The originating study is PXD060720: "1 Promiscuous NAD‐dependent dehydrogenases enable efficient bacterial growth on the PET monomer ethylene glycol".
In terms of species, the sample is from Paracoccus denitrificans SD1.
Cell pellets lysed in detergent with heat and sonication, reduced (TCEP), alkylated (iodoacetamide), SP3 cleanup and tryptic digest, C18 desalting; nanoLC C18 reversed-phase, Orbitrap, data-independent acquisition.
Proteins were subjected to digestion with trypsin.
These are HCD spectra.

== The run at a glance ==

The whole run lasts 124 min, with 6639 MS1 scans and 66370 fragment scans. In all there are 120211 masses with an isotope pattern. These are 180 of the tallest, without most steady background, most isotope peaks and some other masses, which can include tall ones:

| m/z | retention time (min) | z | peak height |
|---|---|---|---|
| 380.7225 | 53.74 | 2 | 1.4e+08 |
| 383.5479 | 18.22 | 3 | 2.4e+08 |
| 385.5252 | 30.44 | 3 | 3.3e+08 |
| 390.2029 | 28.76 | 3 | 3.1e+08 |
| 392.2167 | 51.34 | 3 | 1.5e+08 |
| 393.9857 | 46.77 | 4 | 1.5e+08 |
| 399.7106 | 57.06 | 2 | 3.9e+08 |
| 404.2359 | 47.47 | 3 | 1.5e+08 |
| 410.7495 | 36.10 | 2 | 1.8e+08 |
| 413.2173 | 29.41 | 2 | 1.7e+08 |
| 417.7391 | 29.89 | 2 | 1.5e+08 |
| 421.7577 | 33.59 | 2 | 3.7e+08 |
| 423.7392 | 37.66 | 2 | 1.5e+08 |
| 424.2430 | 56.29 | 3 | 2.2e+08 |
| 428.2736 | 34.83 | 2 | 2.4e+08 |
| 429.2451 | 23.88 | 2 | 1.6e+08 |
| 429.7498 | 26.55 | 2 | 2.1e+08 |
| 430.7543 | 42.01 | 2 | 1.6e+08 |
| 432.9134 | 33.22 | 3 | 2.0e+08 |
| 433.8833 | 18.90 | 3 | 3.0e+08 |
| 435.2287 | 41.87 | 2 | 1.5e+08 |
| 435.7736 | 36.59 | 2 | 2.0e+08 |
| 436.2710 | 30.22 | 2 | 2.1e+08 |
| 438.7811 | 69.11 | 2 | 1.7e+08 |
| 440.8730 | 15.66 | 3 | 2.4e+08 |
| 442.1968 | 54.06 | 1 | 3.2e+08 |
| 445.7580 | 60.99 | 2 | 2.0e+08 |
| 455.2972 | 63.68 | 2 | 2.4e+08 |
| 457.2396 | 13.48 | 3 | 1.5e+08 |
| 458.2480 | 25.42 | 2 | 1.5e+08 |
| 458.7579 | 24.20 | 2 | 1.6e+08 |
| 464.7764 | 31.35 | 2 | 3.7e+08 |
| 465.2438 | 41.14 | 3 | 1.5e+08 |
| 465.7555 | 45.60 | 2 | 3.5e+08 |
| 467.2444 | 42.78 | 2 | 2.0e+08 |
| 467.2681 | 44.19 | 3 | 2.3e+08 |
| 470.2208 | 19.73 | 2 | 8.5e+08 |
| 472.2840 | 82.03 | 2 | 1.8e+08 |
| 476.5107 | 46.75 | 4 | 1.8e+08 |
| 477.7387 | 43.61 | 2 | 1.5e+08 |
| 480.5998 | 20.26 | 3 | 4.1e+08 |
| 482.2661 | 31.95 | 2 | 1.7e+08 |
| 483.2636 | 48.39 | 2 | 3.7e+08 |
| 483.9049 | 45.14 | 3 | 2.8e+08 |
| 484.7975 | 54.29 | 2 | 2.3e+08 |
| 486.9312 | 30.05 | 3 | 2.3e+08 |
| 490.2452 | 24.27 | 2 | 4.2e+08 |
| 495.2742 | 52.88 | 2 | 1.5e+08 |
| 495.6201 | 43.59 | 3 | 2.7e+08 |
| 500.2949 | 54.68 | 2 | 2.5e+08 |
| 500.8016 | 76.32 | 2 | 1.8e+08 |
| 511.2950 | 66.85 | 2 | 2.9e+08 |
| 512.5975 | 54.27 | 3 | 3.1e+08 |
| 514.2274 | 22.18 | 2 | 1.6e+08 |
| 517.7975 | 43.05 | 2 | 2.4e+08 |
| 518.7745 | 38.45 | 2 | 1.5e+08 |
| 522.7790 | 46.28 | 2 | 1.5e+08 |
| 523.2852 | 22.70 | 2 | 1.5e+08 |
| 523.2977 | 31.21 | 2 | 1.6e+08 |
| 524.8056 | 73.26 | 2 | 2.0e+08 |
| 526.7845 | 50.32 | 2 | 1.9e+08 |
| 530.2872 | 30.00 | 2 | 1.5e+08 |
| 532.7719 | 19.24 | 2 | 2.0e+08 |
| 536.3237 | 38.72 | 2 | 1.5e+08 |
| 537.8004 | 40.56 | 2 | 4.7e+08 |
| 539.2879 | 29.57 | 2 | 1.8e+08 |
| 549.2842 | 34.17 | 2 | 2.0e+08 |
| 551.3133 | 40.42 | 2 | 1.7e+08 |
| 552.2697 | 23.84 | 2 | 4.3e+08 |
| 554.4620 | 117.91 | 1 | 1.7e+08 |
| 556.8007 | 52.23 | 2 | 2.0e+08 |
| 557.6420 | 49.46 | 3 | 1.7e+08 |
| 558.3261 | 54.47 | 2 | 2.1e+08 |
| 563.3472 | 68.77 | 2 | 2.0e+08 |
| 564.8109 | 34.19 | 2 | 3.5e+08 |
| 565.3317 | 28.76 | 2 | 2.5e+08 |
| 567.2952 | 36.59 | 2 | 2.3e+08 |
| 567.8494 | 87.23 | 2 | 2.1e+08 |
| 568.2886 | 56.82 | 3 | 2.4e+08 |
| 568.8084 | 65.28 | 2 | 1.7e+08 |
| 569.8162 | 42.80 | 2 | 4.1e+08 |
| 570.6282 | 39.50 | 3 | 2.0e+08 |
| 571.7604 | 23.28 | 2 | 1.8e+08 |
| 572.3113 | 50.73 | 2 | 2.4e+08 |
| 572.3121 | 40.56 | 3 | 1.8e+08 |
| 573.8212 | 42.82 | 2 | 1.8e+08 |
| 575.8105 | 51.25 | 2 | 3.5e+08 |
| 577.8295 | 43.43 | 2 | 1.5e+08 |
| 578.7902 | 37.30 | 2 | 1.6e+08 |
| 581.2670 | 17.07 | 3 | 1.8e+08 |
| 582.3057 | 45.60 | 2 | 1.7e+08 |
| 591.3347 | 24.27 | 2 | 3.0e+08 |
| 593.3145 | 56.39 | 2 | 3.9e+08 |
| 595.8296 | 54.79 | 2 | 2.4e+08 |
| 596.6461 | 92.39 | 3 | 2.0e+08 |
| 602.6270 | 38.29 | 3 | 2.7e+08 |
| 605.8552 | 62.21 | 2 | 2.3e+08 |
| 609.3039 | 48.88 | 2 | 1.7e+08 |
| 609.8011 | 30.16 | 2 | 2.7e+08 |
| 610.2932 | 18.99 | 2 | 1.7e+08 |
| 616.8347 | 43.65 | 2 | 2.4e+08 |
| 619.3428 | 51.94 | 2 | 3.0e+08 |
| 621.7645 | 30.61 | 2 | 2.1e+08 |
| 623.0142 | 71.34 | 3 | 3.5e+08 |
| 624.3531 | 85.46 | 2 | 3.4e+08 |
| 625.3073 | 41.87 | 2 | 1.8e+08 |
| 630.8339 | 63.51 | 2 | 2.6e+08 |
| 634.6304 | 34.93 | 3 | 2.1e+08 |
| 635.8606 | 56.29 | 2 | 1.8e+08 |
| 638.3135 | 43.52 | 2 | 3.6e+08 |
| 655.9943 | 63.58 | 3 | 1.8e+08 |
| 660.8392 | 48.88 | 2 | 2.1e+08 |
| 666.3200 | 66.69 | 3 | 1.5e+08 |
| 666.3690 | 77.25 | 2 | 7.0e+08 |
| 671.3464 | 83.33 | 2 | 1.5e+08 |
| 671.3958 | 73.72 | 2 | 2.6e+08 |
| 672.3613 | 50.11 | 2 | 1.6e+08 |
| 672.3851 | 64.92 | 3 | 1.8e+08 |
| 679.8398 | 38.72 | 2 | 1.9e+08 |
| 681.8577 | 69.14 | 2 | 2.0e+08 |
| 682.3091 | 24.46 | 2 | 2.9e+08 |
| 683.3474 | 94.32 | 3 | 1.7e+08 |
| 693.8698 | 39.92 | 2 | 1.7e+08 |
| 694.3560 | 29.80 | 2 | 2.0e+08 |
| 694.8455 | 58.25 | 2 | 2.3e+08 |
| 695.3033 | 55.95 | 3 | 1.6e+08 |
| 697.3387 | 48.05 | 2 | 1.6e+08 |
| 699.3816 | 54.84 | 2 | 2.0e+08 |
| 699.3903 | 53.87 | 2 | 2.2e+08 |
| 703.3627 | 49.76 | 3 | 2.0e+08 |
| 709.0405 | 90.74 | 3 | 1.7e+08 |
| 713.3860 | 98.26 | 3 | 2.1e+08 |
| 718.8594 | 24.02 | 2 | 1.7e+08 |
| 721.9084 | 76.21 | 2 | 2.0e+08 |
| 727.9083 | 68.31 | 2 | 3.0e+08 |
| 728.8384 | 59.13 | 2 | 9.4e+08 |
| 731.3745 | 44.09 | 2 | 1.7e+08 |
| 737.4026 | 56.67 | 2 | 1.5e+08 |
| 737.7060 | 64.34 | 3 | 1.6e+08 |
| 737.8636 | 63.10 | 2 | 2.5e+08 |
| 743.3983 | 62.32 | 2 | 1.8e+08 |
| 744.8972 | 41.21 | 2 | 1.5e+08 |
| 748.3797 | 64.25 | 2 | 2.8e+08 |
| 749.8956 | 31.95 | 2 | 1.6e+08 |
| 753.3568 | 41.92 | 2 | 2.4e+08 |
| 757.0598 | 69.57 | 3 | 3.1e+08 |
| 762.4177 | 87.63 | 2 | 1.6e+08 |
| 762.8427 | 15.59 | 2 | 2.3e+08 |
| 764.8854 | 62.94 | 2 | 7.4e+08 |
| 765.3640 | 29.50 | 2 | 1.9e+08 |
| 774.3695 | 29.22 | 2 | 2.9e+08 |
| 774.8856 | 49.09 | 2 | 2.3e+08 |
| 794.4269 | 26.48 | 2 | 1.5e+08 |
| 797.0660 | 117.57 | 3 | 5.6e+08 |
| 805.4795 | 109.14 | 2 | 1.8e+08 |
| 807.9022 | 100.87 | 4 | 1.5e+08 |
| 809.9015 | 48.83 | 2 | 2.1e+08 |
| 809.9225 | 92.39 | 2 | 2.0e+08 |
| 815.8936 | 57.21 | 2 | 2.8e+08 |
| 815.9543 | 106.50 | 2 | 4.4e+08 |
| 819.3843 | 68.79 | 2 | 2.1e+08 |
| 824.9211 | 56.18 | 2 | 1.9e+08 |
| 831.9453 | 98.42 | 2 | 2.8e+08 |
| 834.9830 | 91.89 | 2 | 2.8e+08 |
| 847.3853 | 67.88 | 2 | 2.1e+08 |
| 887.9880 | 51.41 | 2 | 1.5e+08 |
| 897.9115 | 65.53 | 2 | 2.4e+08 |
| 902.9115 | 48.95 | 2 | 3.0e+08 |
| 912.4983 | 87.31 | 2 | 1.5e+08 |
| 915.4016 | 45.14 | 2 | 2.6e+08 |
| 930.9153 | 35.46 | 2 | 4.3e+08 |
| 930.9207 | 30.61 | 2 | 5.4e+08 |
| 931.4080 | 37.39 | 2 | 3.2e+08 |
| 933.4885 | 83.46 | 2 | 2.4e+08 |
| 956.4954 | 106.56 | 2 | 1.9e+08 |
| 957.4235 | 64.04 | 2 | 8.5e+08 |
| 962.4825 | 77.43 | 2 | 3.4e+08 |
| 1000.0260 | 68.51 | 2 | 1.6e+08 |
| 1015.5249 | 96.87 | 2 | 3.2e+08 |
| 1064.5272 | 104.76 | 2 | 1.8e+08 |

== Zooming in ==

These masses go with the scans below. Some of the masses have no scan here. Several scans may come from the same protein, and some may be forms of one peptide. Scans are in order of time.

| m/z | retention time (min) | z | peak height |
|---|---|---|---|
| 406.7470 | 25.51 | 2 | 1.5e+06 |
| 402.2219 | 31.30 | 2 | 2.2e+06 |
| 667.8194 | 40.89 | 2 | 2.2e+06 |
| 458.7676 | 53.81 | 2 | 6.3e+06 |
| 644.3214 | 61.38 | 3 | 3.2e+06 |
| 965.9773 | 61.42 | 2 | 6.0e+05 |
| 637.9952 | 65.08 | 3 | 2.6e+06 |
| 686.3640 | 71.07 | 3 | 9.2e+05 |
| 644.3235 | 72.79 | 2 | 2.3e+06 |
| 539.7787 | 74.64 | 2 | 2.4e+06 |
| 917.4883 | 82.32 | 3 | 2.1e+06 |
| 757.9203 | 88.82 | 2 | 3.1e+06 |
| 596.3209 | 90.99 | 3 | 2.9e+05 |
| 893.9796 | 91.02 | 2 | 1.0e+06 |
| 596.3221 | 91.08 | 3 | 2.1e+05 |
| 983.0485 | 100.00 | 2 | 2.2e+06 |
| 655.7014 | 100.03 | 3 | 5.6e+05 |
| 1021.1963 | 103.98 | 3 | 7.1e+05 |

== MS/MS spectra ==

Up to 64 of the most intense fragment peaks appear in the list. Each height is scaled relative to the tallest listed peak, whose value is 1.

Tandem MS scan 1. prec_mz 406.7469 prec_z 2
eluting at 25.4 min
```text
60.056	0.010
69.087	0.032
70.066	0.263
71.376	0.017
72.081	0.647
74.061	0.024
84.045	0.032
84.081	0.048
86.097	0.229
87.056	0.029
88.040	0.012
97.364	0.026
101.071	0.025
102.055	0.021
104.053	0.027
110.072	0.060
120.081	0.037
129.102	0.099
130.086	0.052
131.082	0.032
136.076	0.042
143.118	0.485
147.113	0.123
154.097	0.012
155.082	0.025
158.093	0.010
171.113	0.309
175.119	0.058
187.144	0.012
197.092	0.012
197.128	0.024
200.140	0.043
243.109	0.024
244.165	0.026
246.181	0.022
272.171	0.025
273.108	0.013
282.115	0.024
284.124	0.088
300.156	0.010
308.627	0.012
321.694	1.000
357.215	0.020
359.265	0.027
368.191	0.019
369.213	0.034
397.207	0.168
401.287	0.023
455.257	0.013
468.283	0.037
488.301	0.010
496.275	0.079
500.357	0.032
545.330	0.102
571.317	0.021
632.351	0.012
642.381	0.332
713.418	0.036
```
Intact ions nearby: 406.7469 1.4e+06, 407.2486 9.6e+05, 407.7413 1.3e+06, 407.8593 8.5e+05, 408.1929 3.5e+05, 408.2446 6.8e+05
Candidate peptides:
- VAPGELVK 99%
Source protein: Acetylornithine aminotransferase (argD, A1B3N9)
Fragment assignments:
| m/z | ion |
|---|---|
| 147.113 | y1 +K |
| 246.181 | y2 +V |
| 359.265 | y3 +L |
| 545.330 | y5 +GE |
| 642.381 | y6 +P |
| 321.694 | y6++ |
| 713.418 | y7 +A |
| 357.215 | y7++ |
| 171.113 | b2 +VA |
| 129.102 | y1-H2O |
| 130.086 | y1-NH3 |
| 143.118 | a2 |
| 155.082 | int(PG) |
| 284.124 | int(PGE) |
| 300.156 | int(GEL) |
| 397.207 | int(PGEL) |
| 496.275 | int(PGELV) |
| 70.066 | immonium P |
| 72.081 | immonium V |
| 84.045 | immonium E-H2O |
| 84.081 | immonium K-NH3 |
| 86.097 | immonium L/I |
| 102.055 | immonium E |

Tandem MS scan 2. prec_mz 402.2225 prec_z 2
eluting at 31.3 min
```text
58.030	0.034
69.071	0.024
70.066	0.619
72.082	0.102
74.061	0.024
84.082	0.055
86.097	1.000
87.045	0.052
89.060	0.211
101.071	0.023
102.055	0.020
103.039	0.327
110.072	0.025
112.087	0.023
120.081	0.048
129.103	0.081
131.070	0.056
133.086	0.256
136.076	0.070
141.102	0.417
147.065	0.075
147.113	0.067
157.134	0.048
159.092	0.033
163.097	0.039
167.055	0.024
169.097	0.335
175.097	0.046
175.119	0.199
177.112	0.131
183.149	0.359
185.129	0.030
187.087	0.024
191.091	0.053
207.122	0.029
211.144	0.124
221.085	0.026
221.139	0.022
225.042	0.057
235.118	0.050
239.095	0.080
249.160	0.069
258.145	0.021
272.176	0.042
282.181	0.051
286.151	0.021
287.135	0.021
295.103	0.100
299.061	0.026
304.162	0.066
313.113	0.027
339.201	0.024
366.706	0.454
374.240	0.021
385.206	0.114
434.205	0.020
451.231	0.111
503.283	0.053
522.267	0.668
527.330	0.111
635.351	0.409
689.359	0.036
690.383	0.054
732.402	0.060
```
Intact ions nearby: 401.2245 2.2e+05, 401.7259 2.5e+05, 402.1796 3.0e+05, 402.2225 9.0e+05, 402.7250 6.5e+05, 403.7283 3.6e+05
Candidate peptides:
- APIAFER 90%
- APLAFER 5%
Source protein: Acetylornithine aminotransferase (argD, A1B3N9)
Fragment assignments under the best match:
| m/z | ion |
|---|---|
| 175.119 | y1 +R |
| 304.162 | y2 +E |
| 451.231 | y3 +F |
| 522.267 | y4 +A |
| 635.351 | y5 +I |
| 732.402 | y6 +P |
| 366.706 | y6++ |
| 169.097 | b2 +AP |
| 282.181 | b3 +I |
| 286.151 | y2-H2O |
| 287.135 | y2-NH3 |
| 434.205 | y3-NH3 |
| 141.102 | a2 |
| 157.134 | int(IA-CO) |
| 183.149 | int(PI-CO) |
| 185.129 | int(IA) |
| 211.144 | int(PI) |
| 70.066 | immonium P |
| 86.097 | immonium L/I |
| 102.055 | immonium E |
| 112.087 | immonium R-NH3 |
| 120.081 | immonium F |

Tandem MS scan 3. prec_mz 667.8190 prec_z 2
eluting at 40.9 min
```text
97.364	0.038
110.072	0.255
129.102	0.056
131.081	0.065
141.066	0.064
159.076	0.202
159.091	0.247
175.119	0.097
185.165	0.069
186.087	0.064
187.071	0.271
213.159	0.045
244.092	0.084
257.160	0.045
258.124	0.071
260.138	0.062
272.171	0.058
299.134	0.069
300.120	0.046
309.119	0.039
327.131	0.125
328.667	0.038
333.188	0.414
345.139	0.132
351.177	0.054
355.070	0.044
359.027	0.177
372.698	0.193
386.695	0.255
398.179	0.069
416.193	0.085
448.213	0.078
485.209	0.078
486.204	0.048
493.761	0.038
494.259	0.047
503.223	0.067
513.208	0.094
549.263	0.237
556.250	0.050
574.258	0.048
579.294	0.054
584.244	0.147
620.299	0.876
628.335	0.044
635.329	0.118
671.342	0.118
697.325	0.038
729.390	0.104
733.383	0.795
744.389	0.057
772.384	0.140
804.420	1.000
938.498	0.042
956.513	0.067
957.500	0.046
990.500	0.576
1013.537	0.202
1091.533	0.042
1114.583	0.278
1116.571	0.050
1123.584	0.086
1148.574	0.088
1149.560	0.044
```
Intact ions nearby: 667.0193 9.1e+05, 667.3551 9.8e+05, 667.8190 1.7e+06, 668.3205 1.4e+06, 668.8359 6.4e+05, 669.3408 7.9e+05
Candidate peptides:
- GEGTWAIATDGTR 99%
Source protein: Acetylornithine aminotransferase (argD, A1B3N9)
Fragment assignments:
| m/z | ion |
|---|---|
| 175.119 | y1 +R |
| 333.188 | y3 +GT |
| 448.213 | y4 +D |
| 549.263 | y5 +T |
| 620.299 | y6 +A |
| 733.383 | y7 +I |
| 804.420 | y8 +A |
| 990.500 | y9 +W |
| 1148.574 | y11 +GT |
| 187.071 | b2 +GE |
| 244.092 | b3 +G |
| 345.139 | b4 +T |
| 327.131 | b4-H2O |
| 513.208 | b5-H2O |
| 584.244 | b6-H2O |
| 697.325 | b7-H2O |
| 159.076 | a2 |
| 258.124 | int(WA) |
| 416.193 | int(GTWA) |
| 159.091 | immonium W |

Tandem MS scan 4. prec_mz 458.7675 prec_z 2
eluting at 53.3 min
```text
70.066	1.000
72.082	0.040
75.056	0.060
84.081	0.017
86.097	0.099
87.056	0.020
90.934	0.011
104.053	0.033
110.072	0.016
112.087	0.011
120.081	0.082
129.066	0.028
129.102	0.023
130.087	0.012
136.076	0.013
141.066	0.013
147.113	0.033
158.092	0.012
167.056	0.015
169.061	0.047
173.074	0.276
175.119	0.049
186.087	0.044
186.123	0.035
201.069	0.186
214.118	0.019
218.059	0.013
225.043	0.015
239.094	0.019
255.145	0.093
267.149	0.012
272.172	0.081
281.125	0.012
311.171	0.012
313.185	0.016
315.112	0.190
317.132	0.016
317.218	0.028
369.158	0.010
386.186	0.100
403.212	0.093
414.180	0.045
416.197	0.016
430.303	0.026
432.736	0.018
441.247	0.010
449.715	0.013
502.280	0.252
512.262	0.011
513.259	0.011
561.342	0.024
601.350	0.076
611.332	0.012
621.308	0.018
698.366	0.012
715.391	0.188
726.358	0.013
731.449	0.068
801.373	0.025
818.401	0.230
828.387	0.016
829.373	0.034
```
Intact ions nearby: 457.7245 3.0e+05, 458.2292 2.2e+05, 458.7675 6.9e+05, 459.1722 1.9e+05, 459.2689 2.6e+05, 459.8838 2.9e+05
Candidate peptides:
- GQGLMLGLK 90%
Source protein: Acetylornithine aminotransferase (argD, A1B3N9)
Fragment assignments:
| m/z | ion |
|---|---|
| 147.113 | y1 +K |
| 317.218 | y3 +GL |
| 430.303 | y4 +L |
| 561.342 | y5 +M |
| 731.449 | y7 +GL |
| 186.087 | b2 +GQ |
| 129.102 | y1-H2O |
| 130.087 | y1-NH3 |
| 169.061 | b2-NH3 |
| 158.092 | a2 |
| 84.081 | immonium K-NH3 |
| 86.097 | immonium L/I |
| 104.053 | immonium M |

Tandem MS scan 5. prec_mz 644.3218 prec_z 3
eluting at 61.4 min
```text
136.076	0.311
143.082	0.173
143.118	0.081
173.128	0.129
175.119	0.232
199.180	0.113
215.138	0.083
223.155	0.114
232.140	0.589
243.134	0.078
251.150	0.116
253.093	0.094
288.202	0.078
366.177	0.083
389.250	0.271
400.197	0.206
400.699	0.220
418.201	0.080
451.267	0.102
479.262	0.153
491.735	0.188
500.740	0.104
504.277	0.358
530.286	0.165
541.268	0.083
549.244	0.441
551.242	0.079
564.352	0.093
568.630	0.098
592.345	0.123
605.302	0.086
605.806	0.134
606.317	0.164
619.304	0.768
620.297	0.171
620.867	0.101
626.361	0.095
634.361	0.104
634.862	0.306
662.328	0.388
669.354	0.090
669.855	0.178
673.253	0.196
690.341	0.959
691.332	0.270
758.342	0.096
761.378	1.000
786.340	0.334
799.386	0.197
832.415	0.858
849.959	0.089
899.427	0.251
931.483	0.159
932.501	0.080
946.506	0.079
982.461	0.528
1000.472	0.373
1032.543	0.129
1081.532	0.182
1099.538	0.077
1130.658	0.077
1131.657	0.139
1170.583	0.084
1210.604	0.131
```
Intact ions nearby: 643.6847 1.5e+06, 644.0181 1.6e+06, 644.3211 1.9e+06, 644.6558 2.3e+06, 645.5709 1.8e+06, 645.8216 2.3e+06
Candidate peptides:
- AGYDEHILTVAAADDTLR 99%
Source protein: Acetylornithine aminotransferase (argD, A1B3N9)
Fragment assignments:
| m/z | ion |
|---|---|
| 175.119 | y1 +R |
| 288.202 | y2 +L |
| 389.250 | y3 +T |
| 504.277 | y4 +D |
| 619.304 | y5 +D |
| 690.341 | y6 +A |
| 761.378 | y7 +A |
| 832.415 | y8 +A |
| 931.483 | y9 +V |
| 673.253 | b6 |
| 786.340 | b7 +I |
| 899.427 | b8 +L |
| 1000.472 | b9 +T |
| 500.740 | b9++ |
| 1099.538 | b10 +V |
| 1170.583 | b11 +A |
| 982.461 | b9-H2O |
| 491.735 | b9-H2O++ |
| 1081.532 | b10-H2O |
| 541.268 | b10-H2O++ |
| 758.342 | a7 |
| 143.082 | int(AA) |
| 215.138 | int(LT) |
| 223.155 | int(HI-CO) |
| 251.150 | int(HI) |
| 136.076 | immonium Y |
Probably mixed in: LLDHIKPDVVHIMADGR (3+, m/z 643.68): y2 232.140, y4 418.201, b4 479.262, y5 549.244, b5 592.345, y6 662.328, y7 799.386, b10 1130.658

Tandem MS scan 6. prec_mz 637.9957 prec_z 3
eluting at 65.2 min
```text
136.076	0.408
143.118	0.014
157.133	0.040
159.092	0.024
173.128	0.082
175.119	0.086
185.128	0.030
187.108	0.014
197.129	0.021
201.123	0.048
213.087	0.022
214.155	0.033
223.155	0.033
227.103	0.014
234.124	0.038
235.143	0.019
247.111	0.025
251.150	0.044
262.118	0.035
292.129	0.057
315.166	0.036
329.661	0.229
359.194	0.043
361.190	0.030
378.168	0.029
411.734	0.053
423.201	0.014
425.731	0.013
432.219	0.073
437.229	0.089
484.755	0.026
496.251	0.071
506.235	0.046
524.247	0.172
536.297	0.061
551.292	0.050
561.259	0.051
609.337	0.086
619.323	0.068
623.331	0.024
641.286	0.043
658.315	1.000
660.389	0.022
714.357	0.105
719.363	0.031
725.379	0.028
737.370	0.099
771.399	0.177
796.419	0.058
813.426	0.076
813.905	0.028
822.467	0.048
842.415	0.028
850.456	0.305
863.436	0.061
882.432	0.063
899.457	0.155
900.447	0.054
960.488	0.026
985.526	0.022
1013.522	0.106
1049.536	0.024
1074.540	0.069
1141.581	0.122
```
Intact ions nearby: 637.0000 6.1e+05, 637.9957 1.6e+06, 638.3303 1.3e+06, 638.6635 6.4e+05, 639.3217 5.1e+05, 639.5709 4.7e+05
Candidate peptides:
- IWHVSNLYQIPEQER 98%
Source protein: Acetylornithine aminotransferase (argD, A1B3N9)
Fragment assignments:
| m/z | ion |
|---|---|
| 175.119 | y1 +R |
| 432.219 | y3 +QE |
| 561.259 | y4 +E |
| 658.315 | y5 +P |
| 329.661 | y5++ |
| 771.399 | y6 +I |
| 899.457 | y7 +Q |
| 437.229 | b3 +IWH |
| 536.297 | b4 +V |
| 623.331 | b5 +S |
| 737.370 | b6 +N |
| 850.456 | b7 +L |
| 425.731 | b7++ |
| 1013.522 | b8 +Y |
| 1141.581 | b9 +Q |
| 641.286 | y5-NH3 |
| 882.432 | y7-NH3 |
| 719.363 | b6-H2O |
| 619.323 | b10-NH3++ |
| 985.526 | a8 |
| 187.108 | int(VS) |
| 227.103 | int(PE) |
| 292.129 | int(YQ) |
| 315.166 | int(SNL) |
| 136.076 | immonium Y |
| 159.092 | immonium W |

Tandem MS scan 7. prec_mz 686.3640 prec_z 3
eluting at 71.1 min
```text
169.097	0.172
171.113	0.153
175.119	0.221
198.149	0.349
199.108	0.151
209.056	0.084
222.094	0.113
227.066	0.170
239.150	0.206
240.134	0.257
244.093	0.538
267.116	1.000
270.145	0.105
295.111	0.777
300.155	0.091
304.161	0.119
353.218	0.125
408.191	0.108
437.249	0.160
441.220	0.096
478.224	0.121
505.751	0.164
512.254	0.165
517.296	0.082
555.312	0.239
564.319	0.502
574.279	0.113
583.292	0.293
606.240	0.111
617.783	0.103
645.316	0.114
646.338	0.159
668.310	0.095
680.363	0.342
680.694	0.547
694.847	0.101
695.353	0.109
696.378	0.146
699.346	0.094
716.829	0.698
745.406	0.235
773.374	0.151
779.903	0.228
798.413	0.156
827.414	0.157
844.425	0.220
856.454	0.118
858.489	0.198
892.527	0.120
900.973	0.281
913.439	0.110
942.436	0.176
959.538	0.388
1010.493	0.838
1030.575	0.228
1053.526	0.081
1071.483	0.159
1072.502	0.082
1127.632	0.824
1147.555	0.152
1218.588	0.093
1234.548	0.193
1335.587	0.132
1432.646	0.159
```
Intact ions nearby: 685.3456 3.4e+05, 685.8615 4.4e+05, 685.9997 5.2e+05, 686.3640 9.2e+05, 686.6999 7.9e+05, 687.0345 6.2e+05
Candidate peptides:
- QKLEGLVAAHPDVFDYVR 99%
Source protein: Acetylornithine aminotransferase (argD, A1B3N9)
Fragment assignments:
| m/z | ion |
|---|---|
| 175.119 | y1 +R |
| 437.249 | y3 +YV |
| 699.346 | y5 +FD |
| 798.413 | y6 +V |
| 913.439 | y7 +D |
| 1010.493 | y8 +P |
| 505.751 | y8++ |
| 1147.555 | y9 +H |
| 574.279 | y9++ |
| 1218.588 | y10 +A |
| 645.316 | y11++ +A |
| 694.847 | y12++ +V |
| 779.903 | y14++ +GL |
| 844.425 | y15++ +E |
| 900.973 | y16++ +L |
| 239.150 | b2-H2O |
| 240.134 | b2-NH3 |
| 353.218 | b3-NH3 |
| 270.145 | b5-NH3++ |
| 892.527 | b9-H2O |
| 1030.575 | b10-NH3 |
| 564.319 | b11-NH3++ |
| 680.363 | parent-H2O+++ |
| 680.694 | parent-NH3+++ |
| 171.113 | int(GL) |
| 300.155 | int(LEG) |
| 695.353 | y12++ 13C |

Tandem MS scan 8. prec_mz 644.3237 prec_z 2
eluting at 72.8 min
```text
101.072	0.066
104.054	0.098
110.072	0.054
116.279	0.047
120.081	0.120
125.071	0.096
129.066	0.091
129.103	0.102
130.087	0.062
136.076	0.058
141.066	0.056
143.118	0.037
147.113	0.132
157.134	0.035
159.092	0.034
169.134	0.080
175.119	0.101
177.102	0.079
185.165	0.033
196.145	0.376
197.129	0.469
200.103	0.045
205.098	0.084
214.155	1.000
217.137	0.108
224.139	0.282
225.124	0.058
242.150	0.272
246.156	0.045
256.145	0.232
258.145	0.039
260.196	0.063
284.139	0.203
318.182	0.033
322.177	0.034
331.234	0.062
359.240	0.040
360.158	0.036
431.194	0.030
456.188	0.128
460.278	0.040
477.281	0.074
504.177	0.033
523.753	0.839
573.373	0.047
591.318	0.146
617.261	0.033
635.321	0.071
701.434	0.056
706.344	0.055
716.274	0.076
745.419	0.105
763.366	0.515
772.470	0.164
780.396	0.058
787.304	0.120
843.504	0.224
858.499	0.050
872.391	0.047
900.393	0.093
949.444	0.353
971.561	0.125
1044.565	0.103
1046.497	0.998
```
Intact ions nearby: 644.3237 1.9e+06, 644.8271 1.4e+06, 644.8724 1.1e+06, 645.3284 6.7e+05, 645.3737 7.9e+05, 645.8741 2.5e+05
Candidate peptides:
- QLPWGDMEALK 99%
Source protein: Acetylornithine aminotransferase (argD, A1B3N9)
Fragment assignments:
| m/z | ion |
|---|---|
| 147.113 | y1 +K |
| 260.196 | y2 +L |
| 331.234 | y3 +A |
| 460.278 | y4 +E |
| 591.318 | y5 +M |
| 706.344 | y6 +D |
| 763.366 | y7 +G |
| 949.444 | y8 +W |
| 1046.497 | y9 +P |
| 523.753 | y9++ |
| 242.150 | b2 +QL |
| 129.103 | y1-H2O |
| 130.087 | y1-NH3 |
| 224.139 | b2-H2O |
| 225.124 | b2-NH3 |
| 322.177 | b3-NH3 |
| 101.072 | a1 |
| 214.155 | a2 |
| 635.321 | parent-H2O++ |
| 256.145 | int(PW-CO) |
| 284.139 | int(PW) |
| 456.188 | int(PWGD) |
| 716.274 | int(PWGDME) |
| 104.054 | immonium M |
| 159.092 | immonium W |
Probably mixed in: GFLQAAQTIAIR (2+, m/z 644.87): y1 175.119, b2 205.098, b3 318.182, y3 359.240, y5 573.373, y6 701.434, y7 772.470, y8 843.504, y9 971.561

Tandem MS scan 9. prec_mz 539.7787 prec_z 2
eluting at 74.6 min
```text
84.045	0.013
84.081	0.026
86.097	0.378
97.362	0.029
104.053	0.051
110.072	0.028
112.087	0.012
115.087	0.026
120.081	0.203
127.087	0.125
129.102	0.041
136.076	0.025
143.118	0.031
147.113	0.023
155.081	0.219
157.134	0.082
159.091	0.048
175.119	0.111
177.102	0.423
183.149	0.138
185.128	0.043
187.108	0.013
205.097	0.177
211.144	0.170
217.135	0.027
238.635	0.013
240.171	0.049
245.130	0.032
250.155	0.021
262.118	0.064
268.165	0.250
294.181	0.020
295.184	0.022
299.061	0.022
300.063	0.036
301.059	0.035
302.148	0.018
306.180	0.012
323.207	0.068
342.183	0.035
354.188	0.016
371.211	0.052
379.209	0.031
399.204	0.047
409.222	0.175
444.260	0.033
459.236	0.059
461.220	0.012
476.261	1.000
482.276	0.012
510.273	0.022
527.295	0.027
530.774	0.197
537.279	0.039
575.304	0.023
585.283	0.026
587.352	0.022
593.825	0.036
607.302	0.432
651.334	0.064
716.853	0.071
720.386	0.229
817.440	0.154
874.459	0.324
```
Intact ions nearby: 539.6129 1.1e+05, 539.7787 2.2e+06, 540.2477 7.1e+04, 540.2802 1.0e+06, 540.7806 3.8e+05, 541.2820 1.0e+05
Candidate peptides:
- GFGPLMPGFR 99%
Source protein: Acetylornithine aminotransferase (argD, A1B3N9)
Fragment assignments:
| m/z | ion |
|---|---|
| 175.119 | y1 +R |
| 379.209 | y3 +GF |
| 476.261 | y4 +P |
| 607.302 | y5 +M |
| 720.386 | y6 +L |
| 817.440 | y7 +P |
| 409.222 | y7++ |
| 874.459 | y8 +G |
| 205.097 | b2 +GF |
| 262.118 | b3 +G |
| 459.236 | y4-NH3 |
| 585.283 | b6-H2O |
| 177.102 | a2 |
| 530.774 | parent-H2O++ |
| 127.087 | int(GP-CO) |
| 155.081 | int(GP) |
| 183.149 | int(PL-CO) |
| 211.144 | int(PL) |
| 217.135 | int(LM-CO) |
| 245.130 | int(LM) |
| 268.165 | int(GPL) |
| 302.148 | int(FGP) |
| 342.183 | int(PLM) |
| 399.204 | int(GPLM) |
| 86.097 | immonium L/I |
| 104.053 | immonium M |
| 112.087 | immonium R-NH3 |
| 120.081 | immonium F |

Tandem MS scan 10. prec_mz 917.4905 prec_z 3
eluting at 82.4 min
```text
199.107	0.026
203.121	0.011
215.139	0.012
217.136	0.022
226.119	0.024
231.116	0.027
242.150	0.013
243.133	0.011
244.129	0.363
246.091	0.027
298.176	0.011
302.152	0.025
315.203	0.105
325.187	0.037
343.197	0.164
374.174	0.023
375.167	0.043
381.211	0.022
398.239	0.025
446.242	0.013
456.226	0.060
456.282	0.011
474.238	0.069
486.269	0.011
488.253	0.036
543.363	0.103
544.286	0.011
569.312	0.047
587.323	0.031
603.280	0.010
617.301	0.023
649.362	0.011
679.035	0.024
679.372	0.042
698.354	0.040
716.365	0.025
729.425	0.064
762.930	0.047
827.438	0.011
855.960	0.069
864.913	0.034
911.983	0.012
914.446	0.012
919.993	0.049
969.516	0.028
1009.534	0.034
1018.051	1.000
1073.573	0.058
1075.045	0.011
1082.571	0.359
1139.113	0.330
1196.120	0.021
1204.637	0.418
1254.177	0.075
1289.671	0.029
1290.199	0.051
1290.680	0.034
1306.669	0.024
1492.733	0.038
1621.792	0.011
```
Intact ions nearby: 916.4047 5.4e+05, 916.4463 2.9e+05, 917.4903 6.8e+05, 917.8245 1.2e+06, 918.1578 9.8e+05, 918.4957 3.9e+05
Candidate peptides:
- TAAVMLEPVQGEGGIRPLSDADLAAIR 99%
Source protein: Acetylornithine aminotransferase (argD, A1B3N9)
Fragment assignments:
| m/z | ion |
|---|---|
| 543.363 | y5 |
| 729.425 | y7 +AD |
| 649.362 | y12++ |
| 762.930 | y15++ +GGI |
| 855.960 | y17++ +GE |
| 919.993 | y18++ +Q |
| 969.516 | y19++ +V |
| 1018.051 | y20++ +P |
| 1082.571 | y21++ +E |
| 1139.113 | y22++ +L |
| 1204.637 | y23++ +M |
| 1254.177 | y24++ +V |
| 244.129 | b3 +TAA |
| 343.197 | b4 +V |
| 474.238 | b5 +M |
| 587.323 | b6 +L |
| 716.365 | b7 +E |
| 1009.534 | y20-NH3++ |
| 1073.573 | y21-H2O++ |
| 1196.120 | y23-NH3++ |
| 226.119 | b3-H2O |
| 325.187 | b4-H2O |
| 456.226 | b5-H2O |
| 569.312 | b6-H2O |
| 698.354 | b7-H2O |
| 315.203 | a4 |
| 446.242 | a5 |
| 203.121 | int(VM-CO) |
| 215.139 | int(LE-CO) |
| 231.116 | int(VM) |
| 242.150 | int(AAV) |
| 243.133 | int(LE) |
| 298.176 | int(PLS) |
| 302.152 | int(AVM) |
| 374.174 | int(MLE) |

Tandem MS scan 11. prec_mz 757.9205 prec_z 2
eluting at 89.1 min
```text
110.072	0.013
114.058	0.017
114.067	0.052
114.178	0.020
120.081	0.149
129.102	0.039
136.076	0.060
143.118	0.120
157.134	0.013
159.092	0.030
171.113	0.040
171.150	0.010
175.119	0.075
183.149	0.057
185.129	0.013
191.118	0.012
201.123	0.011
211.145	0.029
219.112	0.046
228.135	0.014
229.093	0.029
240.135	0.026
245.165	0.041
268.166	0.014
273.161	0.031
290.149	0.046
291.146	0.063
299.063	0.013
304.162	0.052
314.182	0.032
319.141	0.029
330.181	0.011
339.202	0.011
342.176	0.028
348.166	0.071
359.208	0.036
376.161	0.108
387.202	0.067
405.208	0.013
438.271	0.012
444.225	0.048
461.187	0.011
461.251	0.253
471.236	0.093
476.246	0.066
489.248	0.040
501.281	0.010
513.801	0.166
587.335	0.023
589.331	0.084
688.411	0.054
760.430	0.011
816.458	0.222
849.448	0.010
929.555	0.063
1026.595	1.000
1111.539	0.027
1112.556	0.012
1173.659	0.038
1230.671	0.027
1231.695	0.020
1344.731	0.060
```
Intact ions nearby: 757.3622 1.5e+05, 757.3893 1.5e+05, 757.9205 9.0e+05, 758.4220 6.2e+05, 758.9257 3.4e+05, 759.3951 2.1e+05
Candidate peptides:
- GIGGGFPLGAVLATER 99%
Source protein: Acetylornithine aminotransferase (argD, A1B3N9)
Fragment assignments:
| m/z | ion |
|---|---|
| 175.119 | y1 +R |
| 304.162 | y2 +E |
| 405.208 | y3 +T |
| 476.246 | y4 +A |
| 589.331 | y5 +L |
| 816.458 | y8 +GAV |
| 1026.595 | y10 +PL |
| 513.801 | y10++ |
| 1173.659 | y11 +F |
| 587.335 | y11++ |
| 1230.671 | y12 +G |
| 1344.731 | y14 +GG |
| 171.113 | b2 +GI |
| 228.135 | b3 +G |
| 342.176 | b5 +GG |
| 489.248 | b6 +F |
| 387.202 | y3-H2O |
| 471.236 | b6-H2O |
| 143.118 | a2 |
| 314.182 | a5 |
| 461.251 | a6 |
| 157.134 | int(LA-CO) |
| 183.149 | int(PL-CO) |
| 185.129 | int(LA) |
| 211.145 | int(PL) |
| 268.166 | int(PLG) |
| 319.141 | int(GGGF) |
| 339.202 | int(PLGA) |
| 438.271 | int(PLGAV) |
| 120.081 | immonium F |

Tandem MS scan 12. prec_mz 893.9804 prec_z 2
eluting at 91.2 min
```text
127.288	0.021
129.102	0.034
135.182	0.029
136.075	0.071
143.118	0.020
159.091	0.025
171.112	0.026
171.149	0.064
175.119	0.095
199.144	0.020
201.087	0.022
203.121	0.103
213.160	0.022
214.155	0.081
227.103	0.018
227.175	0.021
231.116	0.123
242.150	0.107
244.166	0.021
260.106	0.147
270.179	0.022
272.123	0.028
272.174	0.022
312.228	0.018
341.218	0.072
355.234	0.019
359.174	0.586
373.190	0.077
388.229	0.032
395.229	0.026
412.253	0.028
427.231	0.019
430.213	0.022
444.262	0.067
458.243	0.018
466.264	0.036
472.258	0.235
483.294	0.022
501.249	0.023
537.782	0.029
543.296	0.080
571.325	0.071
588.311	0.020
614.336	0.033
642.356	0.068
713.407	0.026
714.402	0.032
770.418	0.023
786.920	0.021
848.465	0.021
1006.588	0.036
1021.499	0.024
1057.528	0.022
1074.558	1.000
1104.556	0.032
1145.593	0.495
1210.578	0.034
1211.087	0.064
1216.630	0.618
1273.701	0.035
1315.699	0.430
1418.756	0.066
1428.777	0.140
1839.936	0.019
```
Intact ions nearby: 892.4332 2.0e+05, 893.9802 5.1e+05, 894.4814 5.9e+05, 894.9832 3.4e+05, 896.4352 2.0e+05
Candidate peptides:
- VMQIVAAPEFLAEVNR 99%
Source protein: Acetylornithine aminotransferase (argD, A1B3N9)
Fragment assignments:
| m/z | ion |
|---|---|
| 175.119 | y1 +R |
| 388.229 | y3 +VN |
| 588.311 | y5 +AE |
| 848.465 | y7 +FL |
| 1074.558 | y9 +PE |
| 537.782 | y9++ |
| 1145.593 | y10 +A |
| 1216.630 | y11 +A |
| 1315.699 | y12 +V |
| 1428.777 | y13 +I |
| 231.116 | b2 +VM |
| 359.174 | b3 +Q |
| 472.258 | b4 +I |
| 571.325 | b5 +V |
| 642.356 | b6 +A |
| 713.407 | b7 +A |
| 1057.528 | y9-NH3 |
| 770.418 | y14-NH3++ |
| 203.121 | a2 |
| 444.262 | a4 |
| 143.118 | int(VA-CO) |
| 171.112 | int(VA) |
| 201.087 | int(AE) |
| 213.160 | int(IV) |
| 214.155 | int(QI-CO) |
| 227.103 | int(PE) |
| 242.150 | int(QI) |
| 260.106 | int(MQ) |
| 341.218 | int(QIV) |
| 355.234 | int(IVAA) |
| 373.190 | int(MQI) |
| 412.253 | int(QIVA) |

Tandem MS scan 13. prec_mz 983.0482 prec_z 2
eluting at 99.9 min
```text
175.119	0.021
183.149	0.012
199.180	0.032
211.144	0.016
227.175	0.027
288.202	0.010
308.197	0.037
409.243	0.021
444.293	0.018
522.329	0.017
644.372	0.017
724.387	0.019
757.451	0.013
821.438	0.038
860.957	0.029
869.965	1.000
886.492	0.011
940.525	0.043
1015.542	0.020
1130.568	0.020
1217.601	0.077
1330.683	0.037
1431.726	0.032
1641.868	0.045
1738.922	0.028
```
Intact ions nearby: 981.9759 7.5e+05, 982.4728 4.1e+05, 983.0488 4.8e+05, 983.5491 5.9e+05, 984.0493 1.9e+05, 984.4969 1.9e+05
Candidate peptides:
- LLPPLTISDEEIAEAVVR 99%
Source protein: Acetylornithine aminotransferase (argD, A1B3N9)
Fragment assignments:
| m/z | ion |
|---|---|
| 175.119 | y1 +R |
| 444.293 | y4 +AVV |
| 644.372 | y6 +AE |
| 757.451 | y7 +I |
| 886.492 | y8 +E |
| 1015.542 | y9 +E |
| 1130.568 | y10 +D |
| 1217.601 | y11 +S |
| 1330.683 | y12 +I |
| 1431.726 | y13 +T |
| 1641.868 | y15 +PL |
| 821.438 | y15++ |
| 1738.922 | y16 +P |
| 869.965 | y16++ |
| 227.175 | b2 +LL |
| 860.957 | y16-H2O++ |
| 199.180 | a2 |
| 183.149 | int(LP-CO) |
| 211.144 | int(LP) |
| 308.197 | int(LPP) |
| 409.243 | int(PPLT) |
| 522.329 | int(PPLTI) |

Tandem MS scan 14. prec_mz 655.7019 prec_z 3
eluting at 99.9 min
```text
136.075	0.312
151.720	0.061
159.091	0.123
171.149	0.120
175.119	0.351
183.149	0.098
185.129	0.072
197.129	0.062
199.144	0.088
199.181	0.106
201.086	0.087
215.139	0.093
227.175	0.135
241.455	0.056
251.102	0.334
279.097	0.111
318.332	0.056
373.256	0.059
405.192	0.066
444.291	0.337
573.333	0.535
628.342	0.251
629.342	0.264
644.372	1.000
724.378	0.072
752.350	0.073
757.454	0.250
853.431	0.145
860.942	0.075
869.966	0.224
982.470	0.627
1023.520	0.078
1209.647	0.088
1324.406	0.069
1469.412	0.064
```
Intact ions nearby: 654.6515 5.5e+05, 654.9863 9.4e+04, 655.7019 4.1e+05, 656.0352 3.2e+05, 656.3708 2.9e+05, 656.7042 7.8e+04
Same neutral mass as scan 13, in a different charge state and at about the same time. The peaks in common include that scan's b2, y1, y4, y6, y7 and y16++.
Candidate peptides:
- LLPPLTISDEEIAEAVVR 90%
Source protein: Acetylornithine aminotransferase (argD, A1B3N9)
Fragment assignments:
| m/z | ion |
|---|---|
| 175.119 | y1 +R |
| 373.256 | y3 +VV |
| 444.291 | y4 +A |
| 573.333 | y5 +E |
| 644.372 | y6 +A |
| 757.454 | y7 +I |
| 869.966 | y16++ |
| 227.175 | b2 +LL |
| 199.181 | a2 |
| 171.149 | int(VV-CO) |
| 185.129 | int(IA) |
| 197.129 | int(LT-H2O) |
| 199.144 | int(VV) |
| 201.086 | int(AE) |
| 215.139 | int(LT) |

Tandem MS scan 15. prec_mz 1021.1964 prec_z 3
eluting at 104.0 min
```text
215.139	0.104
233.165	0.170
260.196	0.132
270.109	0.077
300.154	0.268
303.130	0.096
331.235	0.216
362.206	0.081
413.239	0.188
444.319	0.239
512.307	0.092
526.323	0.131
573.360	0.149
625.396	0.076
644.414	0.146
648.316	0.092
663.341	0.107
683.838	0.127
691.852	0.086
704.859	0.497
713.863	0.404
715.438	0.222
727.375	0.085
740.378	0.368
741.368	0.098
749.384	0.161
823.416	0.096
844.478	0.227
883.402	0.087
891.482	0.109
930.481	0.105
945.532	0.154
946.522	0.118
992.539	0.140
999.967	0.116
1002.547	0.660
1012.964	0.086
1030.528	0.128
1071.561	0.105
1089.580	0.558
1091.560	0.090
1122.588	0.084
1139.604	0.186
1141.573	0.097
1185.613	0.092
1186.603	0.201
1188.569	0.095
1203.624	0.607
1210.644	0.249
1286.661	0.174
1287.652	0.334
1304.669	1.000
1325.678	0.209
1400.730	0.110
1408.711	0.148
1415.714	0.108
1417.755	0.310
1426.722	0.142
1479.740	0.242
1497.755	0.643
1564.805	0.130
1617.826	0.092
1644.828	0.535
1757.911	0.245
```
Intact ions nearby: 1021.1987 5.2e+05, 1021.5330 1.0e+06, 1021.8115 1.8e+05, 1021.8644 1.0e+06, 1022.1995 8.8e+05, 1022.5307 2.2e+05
Candidate peptides:
- LADLLVEHTFADTAFITNSGTEAAELAIK 99%
Source protein: Acetylornithine aminotransferase (argD, A1B3N9)
Fragment assignments:
| m/z | ion |
|---|---|
| 260.196 | y2 +IK |
| 331.235 | y3 +A |
| 444.319 | y4 +L |
| 573.360 | y5 +E |
| 715.438 | y7 +AA |
| 844.478 | y8 +E |
| 945.532 | y9 +T |
| 1002.547 | y10 +G |
| 1089.580 | y11 +S |
| 1203.624 | y12 +N |
| 1304.669 | y13 +T |
| 1417.755 | y14 +I |
| 1564.805 | y15 +F |
| 300.154 | b3 +LAD |
| 413.239 | b4 +L |
| 526.323 | b5 +L |
| 625.396 | b6 +V |
| 891.482 | b8 +EH |
| 992.539 | b9 +T |
| 1139.604 | b10 +F |
| 1210.644 | b11 +A |
| 1325.678 | b12 +D |
| 663.341 | b12++ |
| 1426.722 | b13 +T |
| 713.863 | b13++ |
| 1497.755 | b14 +A |
| 749.384 | b14++ |
| 1644.828 | b15 +F |
| 1757.911 | b16 +I |
| 1030.528 | b19++ +TNS |
| 1071.561 | y11-H2O |
| 1185.613 | y12-H2O |
| 1186.603 | y12-NH3 |
| 1286.661 | y13-H2O |
| 1287.652 | y13-NH3 |
| 1400.730 | y14-NH3 |
| 1408.711 | b13-H2O |
| 704.859 | b13-H2O++ |
| 1479.740 | b14-H2O |
| 740.378 | b14-H2O++ |
| 215.139 | int(IT) |
| 303.130 | int(TNS) |
| 362.206 | int(FIT) |

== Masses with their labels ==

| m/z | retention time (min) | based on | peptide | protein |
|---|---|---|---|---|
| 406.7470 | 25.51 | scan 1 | VAPGELVK | argD |
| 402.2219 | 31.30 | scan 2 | APIAFER | argD |
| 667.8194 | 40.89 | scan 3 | GEGTWAIATDGTR | argD |
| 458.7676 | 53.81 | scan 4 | GQGLMLGLK | argD |
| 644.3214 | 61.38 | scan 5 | AGYDEHILTVAAADDTLR | argD |
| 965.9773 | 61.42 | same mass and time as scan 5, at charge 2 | AGYDEHILTVAAADDTLR | argD |
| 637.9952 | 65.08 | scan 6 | IWHVSNLYQIPEQER | argD |
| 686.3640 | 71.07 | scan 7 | QKLEGLVAAHPDVFDYVR | argD |
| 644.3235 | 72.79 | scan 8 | QLPWGDMEALK | argD |
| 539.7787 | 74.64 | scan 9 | GFGPLMPGFR | argD |
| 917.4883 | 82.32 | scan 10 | TAAVMLEPVQGEGGIRPLSDADLAAIR | argD |
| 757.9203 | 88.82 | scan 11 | GIGGGFPLGAVLATER | argD |
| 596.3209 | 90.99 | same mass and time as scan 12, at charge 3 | VMQIVAAPEFLAEVNR | argD |
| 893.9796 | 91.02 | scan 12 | VMQIVAAPEFLAEVNR | argD |
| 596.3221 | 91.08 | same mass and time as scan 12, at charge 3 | VMQIVAAPEFLAEVNR | argD |
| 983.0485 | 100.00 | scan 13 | LLPPLTISDEEIAEAVVR | argD |
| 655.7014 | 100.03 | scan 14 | LLPPLTISDEEIAEAVVR | argD |
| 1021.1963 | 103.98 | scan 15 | LADLLVEHTFADTAFITNSGTEAAELAIK | argD |

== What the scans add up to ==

- Scans 1, 2, 3, 4, 5, 6, 7, 8, 9, 10, 11, 12, 13, 14 and 15: 14 peptides of Acetylornithine aminotransferase (argD, A1B3N9). These scans cover residues 12-31, 62-105, 148-168, 175-201, 244-259, 286-301, 308-334 and 337-380 of its 390 residues.